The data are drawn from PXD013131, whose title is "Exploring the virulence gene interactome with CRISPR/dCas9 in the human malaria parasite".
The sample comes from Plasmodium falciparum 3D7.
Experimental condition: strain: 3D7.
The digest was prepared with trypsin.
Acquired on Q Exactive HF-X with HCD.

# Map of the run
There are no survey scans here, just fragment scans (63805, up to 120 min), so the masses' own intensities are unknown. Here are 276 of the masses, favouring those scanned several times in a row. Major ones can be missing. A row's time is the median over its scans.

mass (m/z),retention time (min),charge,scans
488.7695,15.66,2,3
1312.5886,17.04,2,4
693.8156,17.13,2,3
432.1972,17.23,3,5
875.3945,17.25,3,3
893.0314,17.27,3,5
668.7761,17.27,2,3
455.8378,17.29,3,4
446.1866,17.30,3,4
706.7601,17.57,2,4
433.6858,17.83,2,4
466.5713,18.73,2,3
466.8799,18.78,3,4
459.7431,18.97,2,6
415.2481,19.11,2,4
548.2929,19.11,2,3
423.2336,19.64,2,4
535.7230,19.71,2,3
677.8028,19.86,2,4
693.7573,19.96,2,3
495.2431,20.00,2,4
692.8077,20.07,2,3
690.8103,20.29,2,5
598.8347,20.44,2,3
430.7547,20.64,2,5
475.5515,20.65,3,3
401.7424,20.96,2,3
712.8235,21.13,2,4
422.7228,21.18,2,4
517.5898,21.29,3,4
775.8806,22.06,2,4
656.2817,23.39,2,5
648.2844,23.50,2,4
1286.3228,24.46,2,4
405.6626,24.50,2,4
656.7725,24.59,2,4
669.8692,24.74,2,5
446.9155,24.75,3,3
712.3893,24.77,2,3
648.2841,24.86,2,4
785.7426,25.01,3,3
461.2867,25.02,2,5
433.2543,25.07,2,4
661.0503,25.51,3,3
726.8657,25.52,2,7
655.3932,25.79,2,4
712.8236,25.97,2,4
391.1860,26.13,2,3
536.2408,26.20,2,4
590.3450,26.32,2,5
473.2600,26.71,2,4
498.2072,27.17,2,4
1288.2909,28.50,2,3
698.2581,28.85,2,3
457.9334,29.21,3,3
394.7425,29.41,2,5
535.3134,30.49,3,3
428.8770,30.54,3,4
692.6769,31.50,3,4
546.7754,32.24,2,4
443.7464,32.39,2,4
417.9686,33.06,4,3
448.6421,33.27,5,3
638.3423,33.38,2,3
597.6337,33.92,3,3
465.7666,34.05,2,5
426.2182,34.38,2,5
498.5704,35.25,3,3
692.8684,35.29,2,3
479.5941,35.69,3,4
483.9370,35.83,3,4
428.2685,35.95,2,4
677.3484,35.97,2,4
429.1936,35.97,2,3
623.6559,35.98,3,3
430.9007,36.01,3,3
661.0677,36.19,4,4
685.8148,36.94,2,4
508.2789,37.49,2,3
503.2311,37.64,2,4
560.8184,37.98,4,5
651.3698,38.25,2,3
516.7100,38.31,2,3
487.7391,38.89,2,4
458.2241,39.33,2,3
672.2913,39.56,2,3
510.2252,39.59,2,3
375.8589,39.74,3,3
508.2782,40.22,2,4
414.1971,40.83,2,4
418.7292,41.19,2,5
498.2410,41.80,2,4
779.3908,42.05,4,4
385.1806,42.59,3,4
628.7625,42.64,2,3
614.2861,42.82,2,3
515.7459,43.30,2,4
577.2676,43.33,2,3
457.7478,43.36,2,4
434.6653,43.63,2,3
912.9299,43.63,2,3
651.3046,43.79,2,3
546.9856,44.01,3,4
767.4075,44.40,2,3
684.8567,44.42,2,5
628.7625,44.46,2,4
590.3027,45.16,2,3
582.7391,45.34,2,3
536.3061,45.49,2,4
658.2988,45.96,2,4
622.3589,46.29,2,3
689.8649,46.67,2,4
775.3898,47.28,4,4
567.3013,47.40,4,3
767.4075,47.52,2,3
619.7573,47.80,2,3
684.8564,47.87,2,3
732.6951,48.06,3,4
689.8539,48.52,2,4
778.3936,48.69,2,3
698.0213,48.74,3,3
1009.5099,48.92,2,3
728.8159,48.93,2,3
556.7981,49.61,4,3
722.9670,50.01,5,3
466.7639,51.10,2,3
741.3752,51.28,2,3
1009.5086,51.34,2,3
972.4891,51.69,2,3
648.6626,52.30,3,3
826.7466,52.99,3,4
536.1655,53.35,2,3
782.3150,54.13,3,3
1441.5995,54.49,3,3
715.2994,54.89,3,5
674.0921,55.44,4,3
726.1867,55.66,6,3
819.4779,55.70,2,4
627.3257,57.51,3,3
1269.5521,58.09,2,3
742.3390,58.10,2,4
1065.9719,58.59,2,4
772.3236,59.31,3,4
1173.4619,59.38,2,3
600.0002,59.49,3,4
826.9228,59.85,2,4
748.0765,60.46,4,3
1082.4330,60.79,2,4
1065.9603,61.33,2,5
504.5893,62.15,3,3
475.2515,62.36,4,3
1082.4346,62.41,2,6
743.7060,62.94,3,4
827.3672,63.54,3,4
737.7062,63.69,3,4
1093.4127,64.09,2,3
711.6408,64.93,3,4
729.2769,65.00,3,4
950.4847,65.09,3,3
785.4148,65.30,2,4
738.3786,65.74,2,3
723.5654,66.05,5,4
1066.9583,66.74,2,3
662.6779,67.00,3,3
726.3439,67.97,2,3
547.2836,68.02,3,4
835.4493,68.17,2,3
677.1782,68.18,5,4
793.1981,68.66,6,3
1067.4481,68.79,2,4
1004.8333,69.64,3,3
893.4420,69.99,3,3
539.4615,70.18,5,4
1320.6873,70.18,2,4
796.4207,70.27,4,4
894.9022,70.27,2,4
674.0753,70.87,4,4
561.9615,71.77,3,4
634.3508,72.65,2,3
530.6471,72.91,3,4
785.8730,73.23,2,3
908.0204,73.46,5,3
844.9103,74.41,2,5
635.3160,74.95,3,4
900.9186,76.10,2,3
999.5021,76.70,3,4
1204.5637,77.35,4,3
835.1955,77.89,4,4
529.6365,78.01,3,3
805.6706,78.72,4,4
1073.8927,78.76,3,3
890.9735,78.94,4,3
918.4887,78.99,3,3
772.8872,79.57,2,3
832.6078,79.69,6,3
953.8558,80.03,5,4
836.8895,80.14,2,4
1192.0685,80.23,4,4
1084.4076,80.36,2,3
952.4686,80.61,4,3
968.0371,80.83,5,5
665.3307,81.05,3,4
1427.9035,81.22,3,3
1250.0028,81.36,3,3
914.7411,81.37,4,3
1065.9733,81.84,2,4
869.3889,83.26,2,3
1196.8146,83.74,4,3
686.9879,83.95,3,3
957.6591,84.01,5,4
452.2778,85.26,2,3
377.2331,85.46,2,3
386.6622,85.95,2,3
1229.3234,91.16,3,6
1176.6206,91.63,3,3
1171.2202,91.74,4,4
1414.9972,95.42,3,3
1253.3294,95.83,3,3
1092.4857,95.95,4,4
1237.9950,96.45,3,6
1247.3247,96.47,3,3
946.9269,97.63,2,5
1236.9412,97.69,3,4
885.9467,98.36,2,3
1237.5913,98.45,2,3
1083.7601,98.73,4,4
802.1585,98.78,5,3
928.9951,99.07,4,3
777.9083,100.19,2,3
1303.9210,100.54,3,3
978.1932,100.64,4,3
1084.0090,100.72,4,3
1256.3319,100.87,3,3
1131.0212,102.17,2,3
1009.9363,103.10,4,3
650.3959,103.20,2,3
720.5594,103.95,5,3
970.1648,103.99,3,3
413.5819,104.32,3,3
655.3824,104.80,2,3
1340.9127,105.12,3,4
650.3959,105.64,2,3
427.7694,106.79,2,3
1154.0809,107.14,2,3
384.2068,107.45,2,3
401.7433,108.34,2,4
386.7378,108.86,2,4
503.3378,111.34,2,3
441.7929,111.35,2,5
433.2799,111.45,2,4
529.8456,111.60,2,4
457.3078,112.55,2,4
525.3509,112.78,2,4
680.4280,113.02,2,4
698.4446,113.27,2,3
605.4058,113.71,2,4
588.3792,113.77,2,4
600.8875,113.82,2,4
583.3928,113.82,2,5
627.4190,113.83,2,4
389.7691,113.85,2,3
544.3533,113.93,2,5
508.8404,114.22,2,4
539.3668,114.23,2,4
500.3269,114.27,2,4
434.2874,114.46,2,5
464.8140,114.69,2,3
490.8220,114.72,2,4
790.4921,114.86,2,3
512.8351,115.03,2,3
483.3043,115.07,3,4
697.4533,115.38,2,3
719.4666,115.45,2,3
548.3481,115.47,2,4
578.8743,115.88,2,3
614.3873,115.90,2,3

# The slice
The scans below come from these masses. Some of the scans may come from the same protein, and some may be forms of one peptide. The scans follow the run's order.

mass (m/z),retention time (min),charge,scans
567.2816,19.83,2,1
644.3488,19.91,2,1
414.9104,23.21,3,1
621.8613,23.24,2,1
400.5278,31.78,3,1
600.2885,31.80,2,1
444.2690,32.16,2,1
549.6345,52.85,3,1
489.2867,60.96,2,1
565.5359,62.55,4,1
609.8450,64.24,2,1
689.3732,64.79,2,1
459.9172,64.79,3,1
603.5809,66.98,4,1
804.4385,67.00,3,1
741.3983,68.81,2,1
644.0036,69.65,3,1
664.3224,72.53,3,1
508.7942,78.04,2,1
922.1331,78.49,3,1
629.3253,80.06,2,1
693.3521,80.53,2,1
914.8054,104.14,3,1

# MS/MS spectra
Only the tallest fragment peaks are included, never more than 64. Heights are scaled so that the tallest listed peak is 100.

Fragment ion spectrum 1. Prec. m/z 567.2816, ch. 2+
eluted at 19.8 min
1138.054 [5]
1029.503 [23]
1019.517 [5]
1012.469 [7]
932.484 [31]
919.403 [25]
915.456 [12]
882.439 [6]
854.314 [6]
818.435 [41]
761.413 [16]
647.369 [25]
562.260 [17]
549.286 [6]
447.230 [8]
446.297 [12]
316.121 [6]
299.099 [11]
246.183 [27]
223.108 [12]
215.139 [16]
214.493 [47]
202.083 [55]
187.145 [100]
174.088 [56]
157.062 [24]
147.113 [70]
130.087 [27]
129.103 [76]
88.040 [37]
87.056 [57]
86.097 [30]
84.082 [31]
Proposed peptide: NSNGNSNSIVK, 99%
Source protein: Protein transport protein Sec61 subunit beta (PF3D7_0821800, C0H4W6)
Peak annotations:
147.11  y1
246.18  y2
446.30  y4
647.37  y6
761.41  y7
818.44  y8
932.48  y9
1019.52  y10
202.08  b2
316.12  b3
129.10  y1-H2O
130.09  y1-NH3
915.46  y9-NH3
299.10  b3-NH3
87.06  a1
174.09  a2
84.08  immonium K-NH3
86.10  immonium L/I

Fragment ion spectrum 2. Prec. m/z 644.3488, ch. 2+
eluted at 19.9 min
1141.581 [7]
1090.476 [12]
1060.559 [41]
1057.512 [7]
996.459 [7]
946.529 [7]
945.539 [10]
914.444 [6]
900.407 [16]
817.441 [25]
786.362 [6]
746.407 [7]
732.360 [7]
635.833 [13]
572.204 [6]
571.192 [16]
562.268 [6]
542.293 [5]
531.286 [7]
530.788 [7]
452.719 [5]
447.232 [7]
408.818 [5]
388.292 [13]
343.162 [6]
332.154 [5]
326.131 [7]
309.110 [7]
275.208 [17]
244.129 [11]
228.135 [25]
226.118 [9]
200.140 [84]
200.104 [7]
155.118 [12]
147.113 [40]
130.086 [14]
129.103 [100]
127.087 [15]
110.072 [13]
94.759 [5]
Proposed peptide: NIDKAENDLKK, 99%
Source protein: Rhoptry-associated leucine zipper-like protein 1 (PF3D7_0722200, Q8IBN1)
Peak annotations:
147.11  y1
275.21  y2
388.29  y3
746.41  y6
817.44  y7
945.54  y8
1060.56  y9
530.79  y9++
228.14  b2
343.16  b3
542.29  b5
900.41  b8
1141.58  b10
129.10  y1-H2O
130.09  y1-NH3
326.13  b3-NH3
996.46  b9-NH3
200.14  a2
635.83  precursor-NH3++
244.13  internal-DK
531.29  y9++ M+1

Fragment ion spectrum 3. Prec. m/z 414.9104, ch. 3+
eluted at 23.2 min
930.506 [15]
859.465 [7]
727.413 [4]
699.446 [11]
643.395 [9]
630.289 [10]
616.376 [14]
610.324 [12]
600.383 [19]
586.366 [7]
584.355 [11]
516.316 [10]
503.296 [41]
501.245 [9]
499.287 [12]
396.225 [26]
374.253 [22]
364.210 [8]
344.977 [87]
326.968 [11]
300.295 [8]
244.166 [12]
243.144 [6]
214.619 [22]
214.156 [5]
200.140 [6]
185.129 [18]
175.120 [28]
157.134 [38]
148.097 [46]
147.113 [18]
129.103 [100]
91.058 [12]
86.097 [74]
Proposed peptide: KAIADQLEAKR, 99%
Source protein: 60S ribosomal protein L19 (PF3D7_0614500, C6KSY6)
Peak annotations:
175.12  y1
374.25  y3
503.30  y4
616.38  y5
859.47  y7
930.51  y8
200.14  b2
499.29  b5
243.14  y4-H2O++
727.41  y6-NH3
364.21  y6-NH3++
610.32  b6-NH3
86.10  immonium L/I

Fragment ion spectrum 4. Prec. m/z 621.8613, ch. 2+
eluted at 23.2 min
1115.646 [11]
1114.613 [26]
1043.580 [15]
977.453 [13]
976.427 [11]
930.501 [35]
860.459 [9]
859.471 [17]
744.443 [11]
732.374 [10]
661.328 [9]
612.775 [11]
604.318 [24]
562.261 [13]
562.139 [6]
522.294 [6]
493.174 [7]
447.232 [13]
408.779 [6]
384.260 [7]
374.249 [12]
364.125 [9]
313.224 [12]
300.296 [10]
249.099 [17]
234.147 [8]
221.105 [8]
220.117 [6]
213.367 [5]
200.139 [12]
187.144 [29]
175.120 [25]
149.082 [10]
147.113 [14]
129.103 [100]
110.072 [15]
The same neutral mass as scan 3, at another charge and at about the same time. Shared peaks include scan 3's b2, y1, y3, y7 and y8.
Proposed peptide: KAIADQLEAKR, 99%
Source protein: 60S ribosomal protein L19 (PF3D7_0614500, C6KSY6)
Peak annotations:
175.12  y1
374.25  y3
744.44  y6
859.47  y7
930.50  y8
1043.58  y9
522.29  y9++
1114.61  y10
200.14  b2
313.22  b3
384.26  b4

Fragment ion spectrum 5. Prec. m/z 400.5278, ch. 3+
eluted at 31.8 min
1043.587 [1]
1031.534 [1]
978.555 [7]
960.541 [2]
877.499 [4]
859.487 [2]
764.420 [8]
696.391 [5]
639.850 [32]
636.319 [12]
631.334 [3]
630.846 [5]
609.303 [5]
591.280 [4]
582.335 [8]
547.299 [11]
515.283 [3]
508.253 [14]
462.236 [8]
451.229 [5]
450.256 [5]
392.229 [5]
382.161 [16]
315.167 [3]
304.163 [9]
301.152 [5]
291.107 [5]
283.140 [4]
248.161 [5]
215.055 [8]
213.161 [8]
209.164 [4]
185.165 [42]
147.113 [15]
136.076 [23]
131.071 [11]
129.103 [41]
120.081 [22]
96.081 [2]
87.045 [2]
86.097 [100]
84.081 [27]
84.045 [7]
Proposed peptide: KGEFETGFER, 90%
Source protein: Translation elongation factor EF-1, subunit alpha, putative (PF3D7_1123400, Q8IIC9)
Peak annotations:
304.16  y2
451.23  y3
508.25  y4
609.30  y5
315.17  b3
462.24  b4
591.28  b5
84.05  immonium E-H2O
84.08  immonium K-NH3
120.08  immonium F

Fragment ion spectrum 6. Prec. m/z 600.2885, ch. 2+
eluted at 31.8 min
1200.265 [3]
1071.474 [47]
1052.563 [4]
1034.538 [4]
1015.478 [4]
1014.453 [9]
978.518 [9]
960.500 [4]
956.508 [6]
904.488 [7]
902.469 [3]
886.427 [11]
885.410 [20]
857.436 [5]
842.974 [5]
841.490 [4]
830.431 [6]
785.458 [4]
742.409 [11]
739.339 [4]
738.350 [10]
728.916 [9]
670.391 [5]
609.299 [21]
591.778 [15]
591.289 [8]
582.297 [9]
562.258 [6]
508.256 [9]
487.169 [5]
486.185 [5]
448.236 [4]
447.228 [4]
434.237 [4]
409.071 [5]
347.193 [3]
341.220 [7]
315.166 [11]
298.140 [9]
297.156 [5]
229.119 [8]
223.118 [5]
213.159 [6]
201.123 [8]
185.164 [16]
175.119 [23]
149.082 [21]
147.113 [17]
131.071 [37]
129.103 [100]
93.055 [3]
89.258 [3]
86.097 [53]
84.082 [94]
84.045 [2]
The same neutral mass as scan 5, in a different charge state and at about the same time. Recurring here: that scan's b3, y4 and y5.
Proposed peptide: KGEFETGFER, 99%
Source protein: Translation elongation factor EF-1, subunit alpha, putative (PF3D7_1123400, Q8IIC9)
Peak annotations:
175.12  y1
508.26  y4
609.30  y5
885.41  y7
1014.45  y8
1071.47  y9
315.17  b3
297.16  b3-H2O
298.14  b3-NH3
591.78  precursor-NH3++
84.05  immonium E-H2O
84.08  immonium K-NH3

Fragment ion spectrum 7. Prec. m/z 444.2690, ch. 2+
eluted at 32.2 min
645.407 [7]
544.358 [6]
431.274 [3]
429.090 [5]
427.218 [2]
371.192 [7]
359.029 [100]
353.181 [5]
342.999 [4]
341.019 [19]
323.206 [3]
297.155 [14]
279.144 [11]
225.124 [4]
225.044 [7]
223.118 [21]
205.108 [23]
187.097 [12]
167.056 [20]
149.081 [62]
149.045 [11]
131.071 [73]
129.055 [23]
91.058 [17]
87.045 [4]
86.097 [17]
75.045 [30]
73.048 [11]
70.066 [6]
Proposed peptide: [Acetyl]-SLTLQKR, 65%; else anything else, 35%
Source protein: 60S ribosomal protein L19 (PF3D7_0614500, C6KSY6), if the peptide is right
Peak annotations:
431.27  y3
544.36  y4
645.41  y5
323.21  y5++
225.12  b2-H2O
86.10  immonium L/I

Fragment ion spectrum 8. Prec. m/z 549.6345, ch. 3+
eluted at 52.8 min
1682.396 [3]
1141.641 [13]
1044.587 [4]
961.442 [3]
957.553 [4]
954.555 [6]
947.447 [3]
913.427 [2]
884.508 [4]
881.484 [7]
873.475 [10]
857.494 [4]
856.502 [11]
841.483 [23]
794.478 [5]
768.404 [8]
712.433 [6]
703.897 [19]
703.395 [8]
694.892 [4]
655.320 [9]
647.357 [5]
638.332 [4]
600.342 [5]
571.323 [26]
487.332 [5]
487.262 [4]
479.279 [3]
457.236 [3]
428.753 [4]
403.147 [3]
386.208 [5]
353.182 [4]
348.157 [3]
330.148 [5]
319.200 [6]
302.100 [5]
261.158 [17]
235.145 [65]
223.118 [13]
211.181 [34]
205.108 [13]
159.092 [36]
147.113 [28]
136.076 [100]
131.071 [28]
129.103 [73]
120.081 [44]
Proposed peptide: YVSGVPSYAHVLINK, 99%
Source protein: Uncharacterized protein (PF3D7_0212500, O96205)
Peak annotations:
147.11  y1
261.16  y2
487.33  y4
957.55  y8
479.28  y8++
1044.59  y9
1141.64  y10
571.32  y10++
129.10  y1-H2O
235.15  a2
330.15  internal-PSY-H2O
348.16  internal-PSY
655.32  internal-PSYAHV
136.08  immonium Y

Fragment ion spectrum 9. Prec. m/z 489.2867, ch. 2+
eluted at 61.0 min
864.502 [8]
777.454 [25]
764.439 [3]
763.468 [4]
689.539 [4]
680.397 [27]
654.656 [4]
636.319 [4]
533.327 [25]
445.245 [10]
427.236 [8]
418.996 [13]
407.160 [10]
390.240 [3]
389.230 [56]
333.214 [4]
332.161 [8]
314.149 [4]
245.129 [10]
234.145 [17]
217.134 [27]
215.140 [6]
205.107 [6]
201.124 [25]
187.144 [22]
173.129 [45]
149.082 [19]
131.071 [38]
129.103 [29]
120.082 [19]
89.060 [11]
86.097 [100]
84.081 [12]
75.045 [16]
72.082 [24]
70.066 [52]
Proposed peptide: LSPFSLVSK, 99%
Source protein: Uncharacterized protein (PF3D7_0212500, O96205)
Peak annotations:
234.15  y2
333.21  y3
533.33  y5
680.40  y6
777.45  y7
389.23  y7++
201.12  b2
445.25  b4
129.10  y1-H2O
215.14  y4-NH3++
427.24  b4-H2O
173.13  a2
217.13  internal-PF-CO
245.13  internal-PF
314.15  internal-SPF-H2O
332.16  internal-SPF
70.07  immonium P
72.08  immonium V
84.08  immonium K-NH3
86.10  immonium L/I
120.08  immonium F

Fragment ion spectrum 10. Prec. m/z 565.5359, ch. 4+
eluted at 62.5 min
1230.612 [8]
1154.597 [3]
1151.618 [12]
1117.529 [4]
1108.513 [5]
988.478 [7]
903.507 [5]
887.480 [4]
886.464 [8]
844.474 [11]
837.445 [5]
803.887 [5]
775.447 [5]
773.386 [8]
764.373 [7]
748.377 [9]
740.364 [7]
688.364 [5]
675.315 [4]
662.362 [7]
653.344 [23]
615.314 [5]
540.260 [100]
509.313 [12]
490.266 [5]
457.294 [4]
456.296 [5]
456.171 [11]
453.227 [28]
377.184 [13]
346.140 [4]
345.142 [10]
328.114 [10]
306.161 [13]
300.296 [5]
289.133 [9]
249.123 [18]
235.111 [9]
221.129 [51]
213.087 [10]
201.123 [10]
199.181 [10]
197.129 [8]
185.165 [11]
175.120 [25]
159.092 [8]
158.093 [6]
Proposed peptide: TFQLEGKPHIPDDQLSFMR, 99%
Source protein: Rhoptry-associated protein 3 (PF3D7_0501500, Q8I485)
Peak annotations:
175.12  y1
306.16  y2
453.23  y3
540.26  y4
653.34  y5
1108.51  y9
249.12  b2
377.18  b3
490.27  b4
1151.62  b10
803.89  b14++
158.09  y1-NH3
289.13  y2-NH3
764.37  y6-NH3
221.13  a2
201.12  internal-LS
213.09  internal-PD
328.11  internal-PDD
456.17  internal-PDDQ

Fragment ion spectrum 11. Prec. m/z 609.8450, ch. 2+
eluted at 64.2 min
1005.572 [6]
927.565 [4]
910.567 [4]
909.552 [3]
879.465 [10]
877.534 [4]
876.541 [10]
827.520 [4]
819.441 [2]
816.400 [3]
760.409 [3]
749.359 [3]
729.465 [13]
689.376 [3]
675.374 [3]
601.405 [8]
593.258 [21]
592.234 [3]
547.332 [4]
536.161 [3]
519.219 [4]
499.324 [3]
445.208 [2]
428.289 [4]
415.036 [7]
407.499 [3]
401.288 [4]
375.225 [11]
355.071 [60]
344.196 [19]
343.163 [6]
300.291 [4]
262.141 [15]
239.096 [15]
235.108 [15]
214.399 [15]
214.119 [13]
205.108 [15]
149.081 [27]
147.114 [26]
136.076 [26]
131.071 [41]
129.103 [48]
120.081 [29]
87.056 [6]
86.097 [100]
Proposed peptide: VNEFQSILIR, 98%
Source protein: Uncharacterized protein (PF3D7_1312700, Q8IEJ5)
Peak annotations:
401.29  y3
601.41  y5
729.47  y6
876.54  y7
1005.57  y8
214.12  b2
343.16  b3
519.22  internal-NEFQ
86.10  immonium L/I
87.06  immonium N
120.08  immonium F

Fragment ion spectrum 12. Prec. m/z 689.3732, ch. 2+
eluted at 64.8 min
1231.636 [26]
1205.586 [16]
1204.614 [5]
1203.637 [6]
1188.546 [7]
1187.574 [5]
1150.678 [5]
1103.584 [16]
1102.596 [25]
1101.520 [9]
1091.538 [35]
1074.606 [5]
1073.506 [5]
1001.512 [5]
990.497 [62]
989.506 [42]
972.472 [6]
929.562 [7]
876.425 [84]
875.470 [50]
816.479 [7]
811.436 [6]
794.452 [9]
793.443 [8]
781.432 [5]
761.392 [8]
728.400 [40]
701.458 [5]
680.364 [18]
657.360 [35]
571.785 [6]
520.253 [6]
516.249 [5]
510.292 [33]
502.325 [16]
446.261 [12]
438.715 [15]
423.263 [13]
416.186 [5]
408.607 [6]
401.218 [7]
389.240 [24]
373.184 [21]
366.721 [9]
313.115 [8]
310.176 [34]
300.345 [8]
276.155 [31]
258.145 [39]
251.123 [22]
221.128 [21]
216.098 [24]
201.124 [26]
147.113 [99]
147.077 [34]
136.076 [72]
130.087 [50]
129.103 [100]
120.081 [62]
Proposed peptide: RTDFLQDILEK, 99%
Source protein: Rhoptry-associated protein 3 (PF3D7_0501500, Q8I485)
Peak annotations:
147.11  y1
276.16  y2
389.24  y3
502.33  y4
373.18  b3
520.25  b4
761.39  b6
876.43  b7
438.72  b7++
989.51  b8
1102.60  b9
1231.64  b10
129.10  y1-H2O
130.09  y1-NH3
258.15  y2-H2O
1203.64  y10-H2O
1204.61  y10-NH3
972.47  b8-NH3
680.36  precursor-H2O++
120.08  immonium F

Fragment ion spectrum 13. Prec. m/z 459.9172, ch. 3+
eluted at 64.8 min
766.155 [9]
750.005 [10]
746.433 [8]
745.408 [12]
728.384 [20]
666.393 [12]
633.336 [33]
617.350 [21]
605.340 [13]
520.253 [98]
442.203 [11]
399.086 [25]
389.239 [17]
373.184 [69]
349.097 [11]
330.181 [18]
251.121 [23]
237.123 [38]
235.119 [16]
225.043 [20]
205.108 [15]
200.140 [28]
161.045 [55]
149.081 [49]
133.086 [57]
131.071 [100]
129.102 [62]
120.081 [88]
Same neutral mass as scan 12, in a different charge state and at about the same time. Recurring here: that scan's b3, b4 and y3.
Proposed peptide: RTDFLQDILEK, 99%
Source protein: Rhoptry-associated protein 3 (PF3D7_0501500, Q8I485)
Peak annotations:
389.24  y3
617.35  y5
745.41  y6
373.18  b3
520.25  b4
633.34  b5
129.10  y1-H2O
728.38  y6-NH3
605.34  a5
120.08  immonium F

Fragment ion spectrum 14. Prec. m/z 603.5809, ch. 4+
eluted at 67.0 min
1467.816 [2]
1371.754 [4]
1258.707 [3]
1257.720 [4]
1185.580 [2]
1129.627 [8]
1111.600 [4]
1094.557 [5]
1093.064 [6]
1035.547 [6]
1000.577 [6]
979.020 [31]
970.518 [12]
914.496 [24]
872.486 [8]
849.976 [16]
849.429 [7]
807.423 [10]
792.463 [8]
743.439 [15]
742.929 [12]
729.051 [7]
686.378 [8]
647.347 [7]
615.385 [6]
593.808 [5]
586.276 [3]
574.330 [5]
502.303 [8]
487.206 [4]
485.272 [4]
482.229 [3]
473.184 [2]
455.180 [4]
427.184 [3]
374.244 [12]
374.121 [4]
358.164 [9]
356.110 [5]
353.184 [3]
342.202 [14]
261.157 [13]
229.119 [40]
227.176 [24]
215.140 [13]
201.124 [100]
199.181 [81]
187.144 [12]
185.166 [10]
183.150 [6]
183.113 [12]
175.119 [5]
Proposed peptide: ILDLEEDVLNKEKEQLQLNK, 99%
Source protein: Rhoptry-associated leucine zipper-like protein 1 (PF3D7_0722200, Q8IBN1)
Peak annotations:
261.16  y2
374.24  y3
502.30  y4
615.39  y5
743.44  y6
872.49  y7
1000.58  y8
1129.63  y9
1257.72  y10
1371.75  y11
686.38  y11++
742.93  y12++
792.46  y13++
849.98  y14++
914.50  y15++
979.02  y16++
1035.55  y17++
1093.06  y18++
729.05  y18+++
227.18  b2
342.20  b3
485.27  y4-NH3
1111.60  y9-H2O
1467.82  y12-NH3
970.52  y16-NH3++
199.18  a2
201.12  internal-LD-CO
229.12  internal-LD
356.11  internal-EED-H2O
358.16  internal-DLE
374.12  internal-EED
487.21  internal-DLEE

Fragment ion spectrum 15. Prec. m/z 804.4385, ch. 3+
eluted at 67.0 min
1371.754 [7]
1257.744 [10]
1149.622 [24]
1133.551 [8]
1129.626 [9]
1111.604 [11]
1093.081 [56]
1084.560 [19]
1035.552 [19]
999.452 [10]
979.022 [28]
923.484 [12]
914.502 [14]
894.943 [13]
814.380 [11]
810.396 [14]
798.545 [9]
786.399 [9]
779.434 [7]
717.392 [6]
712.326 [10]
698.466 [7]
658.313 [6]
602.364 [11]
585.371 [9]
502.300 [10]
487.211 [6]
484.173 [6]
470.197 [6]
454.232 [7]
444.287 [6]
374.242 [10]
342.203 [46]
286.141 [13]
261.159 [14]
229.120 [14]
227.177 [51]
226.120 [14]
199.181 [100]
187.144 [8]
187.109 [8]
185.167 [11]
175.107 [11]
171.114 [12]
The same neutral mass as scan 14, at another charge and at about the same time. Shared peaks include scan 14's y3, y4, y9, y11, y15++, y16++, y17++ and y18++.
Proposed peptide: ILDLEEDVLNKEKEQLQLNK, 99%
Source protein: Rhoptry-associated leucine zipper-like protein 1 (PF3D7_0722200, Q8IBN1)
Peak annotations:
261.16  y2
374.24  y3
502.30  y4
1129.63  y9
1371.75  y11
914.50  y15++
979.02  y16++
1035.55  y17++
1093.08  y18++
1149.62  y19++
227.18  b2
342.20  b3
1111.60  y9-H2O
1084.56  y18-NH3++
810.40  b7-H2O
199.18  a2
229.12  internal-LD

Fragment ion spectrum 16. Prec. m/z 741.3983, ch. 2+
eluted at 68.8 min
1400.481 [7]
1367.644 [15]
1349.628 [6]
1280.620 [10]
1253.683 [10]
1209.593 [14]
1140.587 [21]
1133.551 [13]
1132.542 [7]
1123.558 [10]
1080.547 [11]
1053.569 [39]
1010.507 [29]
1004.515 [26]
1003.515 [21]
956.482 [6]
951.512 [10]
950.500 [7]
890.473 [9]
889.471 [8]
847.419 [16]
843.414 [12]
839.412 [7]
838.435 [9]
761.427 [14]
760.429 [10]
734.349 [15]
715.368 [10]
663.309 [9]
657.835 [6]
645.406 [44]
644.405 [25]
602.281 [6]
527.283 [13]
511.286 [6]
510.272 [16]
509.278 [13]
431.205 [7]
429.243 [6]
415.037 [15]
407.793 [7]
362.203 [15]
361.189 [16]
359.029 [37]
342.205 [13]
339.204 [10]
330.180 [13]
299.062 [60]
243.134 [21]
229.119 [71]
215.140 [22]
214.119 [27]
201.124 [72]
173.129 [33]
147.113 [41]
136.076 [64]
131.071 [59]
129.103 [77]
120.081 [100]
Proposed peptide: VELSPIQIEYYK, 99%
Source protein: Chromodomain-helicase-DNA-binding protein 1 homolog, putative (PF3D7_1023900, Q8IJG6)
Peak annotations:
147.11  y1
602.28  y4
715.37  y5
843.41  y6
1053.57  y8
527.28  y8++
1140.59  y9
1253.68  y10
229.12  b2
342.21  b3
129.10  y1-H2O
1123.56  y9-NH3
201.12  a2
339.20  internal-PIQ
136.08  immonium Y

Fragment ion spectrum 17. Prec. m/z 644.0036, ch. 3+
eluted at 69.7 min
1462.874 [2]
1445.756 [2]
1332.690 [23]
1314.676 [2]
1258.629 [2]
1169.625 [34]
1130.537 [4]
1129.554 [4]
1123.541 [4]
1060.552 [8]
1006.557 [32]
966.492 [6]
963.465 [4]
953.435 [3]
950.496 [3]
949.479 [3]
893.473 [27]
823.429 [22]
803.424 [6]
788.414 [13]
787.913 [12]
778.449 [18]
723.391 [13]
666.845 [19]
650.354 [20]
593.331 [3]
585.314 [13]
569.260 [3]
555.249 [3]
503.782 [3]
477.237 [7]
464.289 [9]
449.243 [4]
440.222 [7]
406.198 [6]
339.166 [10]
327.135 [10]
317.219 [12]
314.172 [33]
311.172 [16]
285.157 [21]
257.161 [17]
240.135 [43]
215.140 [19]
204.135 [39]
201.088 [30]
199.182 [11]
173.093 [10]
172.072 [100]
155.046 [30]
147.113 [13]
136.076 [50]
Proposed peptide: GNIAEIYYLDKGEFLGK, 99%
Source protein: hydroxyethylthiazole kinase (PF3D7_1239600, Q8I527)
Peak annotations:
147.11  y1
204.14  y2
317.22  y3
464.29  y4
593.33  y5
650.35  y6
778.45  y7
893.47  y8
1006.56  y9
503.78  y9++
1169.63  y10
585.31  y10++
1332.69  y11
666.85  y11++
1445.76  y12
723.39  y12++
787.91  y13++
823.43  y14++
172.07  b2
285.16  b3
1314.68  y11-H2O
155.05  b2-NH3
339.17  b4-NH3
257.16  a3
173.09  internal-AE-CO
201.09  internal-AE
314.17  internal-IAE
327.14  internal-YY
406.20  internal-EIY
440.22  internal-IYY
477.24  internal-AEIY
555.25  internal-YYLD
569.26  internal-EIYY
136.08  immonium Y
788.41  y13++ M+1

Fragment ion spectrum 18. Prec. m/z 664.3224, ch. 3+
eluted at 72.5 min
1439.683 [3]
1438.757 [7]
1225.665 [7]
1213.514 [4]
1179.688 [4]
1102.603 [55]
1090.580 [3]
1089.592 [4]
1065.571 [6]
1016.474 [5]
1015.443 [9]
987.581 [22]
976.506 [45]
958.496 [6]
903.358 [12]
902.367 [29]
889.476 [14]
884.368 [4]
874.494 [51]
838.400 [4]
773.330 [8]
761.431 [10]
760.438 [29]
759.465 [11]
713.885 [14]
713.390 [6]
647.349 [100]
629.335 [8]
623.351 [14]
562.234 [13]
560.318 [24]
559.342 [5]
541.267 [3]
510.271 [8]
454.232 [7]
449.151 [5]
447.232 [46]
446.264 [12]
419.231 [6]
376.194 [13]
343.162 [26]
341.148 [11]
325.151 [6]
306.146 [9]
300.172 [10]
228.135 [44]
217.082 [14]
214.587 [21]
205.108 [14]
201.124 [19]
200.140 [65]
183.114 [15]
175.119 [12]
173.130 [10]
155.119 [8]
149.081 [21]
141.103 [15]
Proposed peptide: IWM[Oxidation]DPNEISEISLANSR, 99%
Source protein: 60S ribosomal protein L19 (PF3D7_0614500, C6KSY6)
Peak annotations:
175.12  y1
376.19  y3
447.23  y4
560.32  y5
647.35  y6
760.44  y7
889.48  y8
976.51  y9
1089.59  y10
300.17  b2
562.23  b4
773.33  b6
902.37  b7
629.34  y6-H2O
958.50  y9-H2O
884.37  b7-H2O
1213.51  b10-H2O
341.15  internal-PNE
449.15  internal-WM[Oxidation]D
454.23  internal-PNEI
541.27  internal-PNEIS

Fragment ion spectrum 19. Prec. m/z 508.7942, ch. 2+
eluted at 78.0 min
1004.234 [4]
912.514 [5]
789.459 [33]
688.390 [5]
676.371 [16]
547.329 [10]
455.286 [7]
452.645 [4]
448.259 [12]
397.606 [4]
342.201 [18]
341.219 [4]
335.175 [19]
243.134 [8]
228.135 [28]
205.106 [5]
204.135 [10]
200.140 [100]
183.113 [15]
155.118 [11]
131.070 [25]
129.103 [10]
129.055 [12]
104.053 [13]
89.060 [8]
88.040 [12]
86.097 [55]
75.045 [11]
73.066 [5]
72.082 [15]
Proposed peptide: NIIEVLMGK, 99%
Source protein: Rhoptry-associated leucine zipper-like protein 1 (PF3D7_0722200, Q8IBN1)
Peak annotations:
204.14  y2
335.18  y3
448.26  y4
547.33  y5
676.37  y6
789.46  y7
228.14  b2
341.22  b3
129.10  y1-H2O
200.14  a2
243.13  internal-IE
342.20  internal-IEV
455.29  internal-IIEV
72.08  immonium V
86.10  immonium L/I
104.05  immonium M

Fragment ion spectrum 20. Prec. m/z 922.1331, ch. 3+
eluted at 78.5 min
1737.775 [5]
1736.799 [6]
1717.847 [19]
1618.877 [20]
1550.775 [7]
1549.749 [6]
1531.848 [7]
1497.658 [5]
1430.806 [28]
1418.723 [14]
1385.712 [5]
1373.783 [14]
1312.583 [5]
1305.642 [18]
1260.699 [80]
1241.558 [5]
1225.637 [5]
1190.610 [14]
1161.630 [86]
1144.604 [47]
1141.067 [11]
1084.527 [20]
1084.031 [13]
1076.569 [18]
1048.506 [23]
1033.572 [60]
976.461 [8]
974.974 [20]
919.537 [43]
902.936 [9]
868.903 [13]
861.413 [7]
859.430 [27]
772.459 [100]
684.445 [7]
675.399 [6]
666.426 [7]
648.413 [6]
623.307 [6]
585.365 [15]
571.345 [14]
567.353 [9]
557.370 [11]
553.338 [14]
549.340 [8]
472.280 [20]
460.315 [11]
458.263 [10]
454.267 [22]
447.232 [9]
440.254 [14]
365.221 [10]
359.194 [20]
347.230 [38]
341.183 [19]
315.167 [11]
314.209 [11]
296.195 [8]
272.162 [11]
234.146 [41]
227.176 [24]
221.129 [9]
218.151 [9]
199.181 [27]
Proposed peptide: VANSLLAFGSSPAMIDNPKEVEEFAK, 99%
Source protein: hydroxyethylthiazole kinase (PF3D7_1239600, Q8I527)
Peak annotations:
218.15  y2
365.22  y3
623.31  y5
1076.57  y9
1190.61  y10
1305.64  y11
1418.72  y12
1549.75  y13
1717.85  y15
859.43  y15++
902.94  y16++
974.97  y18++
1048.51  y19++
1084.03  y20++
1144.60  b12
315.17  internal-NSL
454.27  internal-PKEV
1084.53  y20++ M+1
Probable second peptide in the scan: LLSTGLVQNFPNTIISK, 2+, precursor 923.03. Ions: b2 227.18, y2 234.15, b3 314.21, y3 347.23, y4 460.32, b5 472.28, b6 585.37, y7 772.46, y9 1033.57, y10 1161.63, y11 1260.70, y12 1373.78, y13 1430.81, y14 1531.85, y15 1618.88

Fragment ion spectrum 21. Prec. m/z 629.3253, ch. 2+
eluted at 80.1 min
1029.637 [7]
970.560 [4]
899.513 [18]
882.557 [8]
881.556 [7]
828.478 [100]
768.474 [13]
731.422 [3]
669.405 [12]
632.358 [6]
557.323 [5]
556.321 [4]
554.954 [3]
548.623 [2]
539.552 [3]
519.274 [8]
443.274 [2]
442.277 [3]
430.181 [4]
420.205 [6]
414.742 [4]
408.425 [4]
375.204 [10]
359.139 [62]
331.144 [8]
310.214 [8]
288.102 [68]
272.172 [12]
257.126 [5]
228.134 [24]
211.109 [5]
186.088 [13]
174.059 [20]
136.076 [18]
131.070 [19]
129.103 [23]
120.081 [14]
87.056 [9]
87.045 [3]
Proposed peptide: [Acetyl]-MNAAPVIVGGMR, 99%
Source protein: Protein transport protein Sec61 subunit beta (PF3D7_0821800, C0H4W6)
Peak annotations:
420.21  y4
519.27  y5
632.36  y6
731.42  y7
828.48  y8
414.74  y8++
899.51  y9
970.56  y10
174.06  b1
288.10  b2
359.14  b3
430.18  b4
331.14  a3
186.09  internal-NA
257.13  internal-NAA
310.21  internal-PVI
87.06  immonium N
Probable second peptide in the scan: LNFLVLNGIPR, 2+, precursor 628.38. Ions: b2 228.13, y2 272.17, b3 375.20, y4 442.28, y5 556.32, y6 669.41, y7 768.47, y8 881.56

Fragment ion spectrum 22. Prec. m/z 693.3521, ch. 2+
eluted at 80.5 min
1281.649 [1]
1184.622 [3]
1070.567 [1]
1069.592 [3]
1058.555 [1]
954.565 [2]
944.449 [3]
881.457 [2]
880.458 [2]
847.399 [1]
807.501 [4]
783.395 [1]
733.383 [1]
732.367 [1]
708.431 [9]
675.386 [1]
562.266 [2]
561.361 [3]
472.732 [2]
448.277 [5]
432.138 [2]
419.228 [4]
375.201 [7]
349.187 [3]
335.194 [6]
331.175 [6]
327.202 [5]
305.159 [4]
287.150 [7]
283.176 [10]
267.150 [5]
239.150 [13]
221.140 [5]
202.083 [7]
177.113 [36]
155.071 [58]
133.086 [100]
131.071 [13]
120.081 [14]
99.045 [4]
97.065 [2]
Proposed peptide: NSDDFVFLLSTK, 99%
Source protein: Chromodomain-helicase-DNA-binding protein 1 homolog, putative (PF3D7_1023900, Q8IJG6)
Peak annotations:
335.19  y3
448.28  y4
561.36  y5
708.43  y6
807.50  y7
954.57  y8
1069.59  y9
1184.62  y10
202.08  b2
432.14  b4
120.08  immonium F

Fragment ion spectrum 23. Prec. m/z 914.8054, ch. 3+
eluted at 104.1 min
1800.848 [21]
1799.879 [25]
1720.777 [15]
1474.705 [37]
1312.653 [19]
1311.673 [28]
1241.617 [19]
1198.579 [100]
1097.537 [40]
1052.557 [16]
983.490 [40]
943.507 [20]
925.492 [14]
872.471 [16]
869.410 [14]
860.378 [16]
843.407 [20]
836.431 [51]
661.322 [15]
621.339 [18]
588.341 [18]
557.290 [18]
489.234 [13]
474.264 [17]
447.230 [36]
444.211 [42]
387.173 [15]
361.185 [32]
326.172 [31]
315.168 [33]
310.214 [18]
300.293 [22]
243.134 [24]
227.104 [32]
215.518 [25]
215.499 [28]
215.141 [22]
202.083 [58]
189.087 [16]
Proposed peptide: SNIEITTLAPEVYITNFNTFIGER, 99%
Source protein: Ribosome production factor 1, putative (PF3D7_0921800, C0H549)
Peak annotations:
361.19  y3
474.26  y4
621.34  y5
836.43  y7
983.49  y8
1097.54  y9
1198.58  y10
1311.67  y11
1474.71  y12
1799.88  y15
202.08  b2
315.17  b3
444.21  b4
557.29  b5
872.47  b8
943.51  b9
843.41  y14-NH3++
925.49  b9-H2O
215.14  internal-IT
227.10  internal-PE
243.13  internal-IE
326.17  internal-PEV
489.23  internal-PEVY

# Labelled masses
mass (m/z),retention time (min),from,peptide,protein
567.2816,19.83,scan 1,NSNGNSNSIVK,Protein transport protein Sec61 subunit beta (C0H4W6)
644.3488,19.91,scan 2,NIDKAENDLKK,Rhoptry-associated leucine zipper-like protein 1 (Q8IBN1)
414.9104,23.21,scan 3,KAIADQLEAKR,60S ribosomal protein L19 (C6KSY6)
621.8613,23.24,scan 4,KAIADQLEAKR,60S ribosomal protein L19 (C6KSY6)
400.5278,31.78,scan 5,KGEFETGFER,"Translation elongation factor EF-1, subunit alpha, putative (Q8IIC9)"
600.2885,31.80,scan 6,KGEFETGFER,"Translation elongation factor EF-1, subunit alpha, putative (Q8IIC9)"
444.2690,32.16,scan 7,[Acetyl]-SLTLQKR (uncertain),"60S ribosomal protein L19 (C6KSY6), if the peptide is right"
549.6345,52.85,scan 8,YVSGVPSYAHVLINK,Uncharacterized protein (O96205)
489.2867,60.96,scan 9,LSPFSLVSK,Uncharacterized protein (O96205)
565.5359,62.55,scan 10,TFQLEGKPHIPDDQLSFMR,Rhoptry-associated protein 3 (Q8I485)
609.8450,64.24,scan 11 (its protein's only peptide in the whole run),VNEFQSILIR,Uncharacterized protein (Q8IEJ5) (rests on one peptide)
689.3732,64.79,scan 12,RTDFLQDILEK,Rhoptry-associated protein 3 (Q8I485)
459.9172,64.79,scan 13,RTDFLQDILEK,Rhoptry-associated protein 3 (Q8I485)
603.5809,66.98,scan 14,ILDLEEDVLNKEKEQLQLNK,Rhoptry-associated leucine zipper-like protein 1 (Q8IBN1)
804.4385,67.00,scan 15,ILDLEEDVLNKEKEQLQLNK,Rhoptry-associated leucine zipper-like protein 1 (Q8IBN1)
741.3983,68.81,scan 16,VELSPIQIEYYK,"Chromodomain-helicase-DNA-binding protein 1 homolog, putative (Q8IJG6)"
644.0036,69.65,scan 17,GNIAEIYYLDKGEFLGK,hydroxyethylthiazole kinase (Q8I527)
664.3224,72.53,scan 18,IWM[Oxidation]DPNEISEISLANSR,60S ribosomal protein L19 (C6KSY6)
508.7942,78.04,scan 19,NIIEVLMGK,Rhoptry-associated leucine zipper-like protein 1 (Q8IBN1)
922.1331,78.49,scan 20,VANSLLAFGSSPAMIDNPKEVEEFAK,hydroxyethylthiazole kinase (Q8I527)
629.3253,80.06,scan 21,[Acetyl]-MNAAPVIVGGMR,Protein transport protein Sec61 subunit beta (C0H4W6)
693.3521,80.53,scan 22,NSDDFVFLLSTK,"Chromodomain-helicase-DNA-binding protein 1 homolog, putative (Q8IJG6)"
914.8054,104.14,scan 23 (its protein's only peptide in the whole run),SNIEITTLAPEVYITNFNTFIGER,"Ribosome production factor 1, putative (C0H549) (rests on one peptide)"

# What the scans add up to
- Scans 1 and 21: 2 peptides of Protein transport protein Sec61 subunit beta (PF3D7_0821800, C0H4W6). These scans cover residues 1-12 and 34-44 of its 80 residues.
- Scans 2, 14, 15 and 19: 3 peptides of Rhoptry-associated leucine zipper-like protein 1 (PF3D7_0722200, Q8IBN1). These scans cover residues 517-545 and 610-620 of its 749 residues.
- Scans 3, 4 and 18: 2 peptides of 60S ribosomal protein L19 (PF3D7_0614500, C6KSY6). These scans cover residues 21-37 and 152-162 of its 182 residues. Scan 7 may belong here too.
- Scans 8 and 9: 2 peptides of Uncharacterized protein (PF3D7_0212500, O96205). These scans cover residues 2916-2930 and 3580-3588 of its 3990 residues.
- Scans 10, 12 and 13: 2 peptides of Rhoptry-associated protein 3 (PF3D7_0501500, Q8I485). These scans cover residues 163-173 and 200-218 of its 400 residues.
- Scans 16 and 22: 2 peptides of Chromodomain-helicase-DNA-binding protein 1 homolog, putative (PF3D7_1023900, Q8IJG6). These scans cover residues 1546-1557 and 1679-1690 of its 3328 residues.
- Scans 17 and 20: 2 peptides of hydroxyethylthiazole kinase (PF3D7_1239600, Q8I527). These scans cover residues 55-80 and 147-163 of its 302 residues.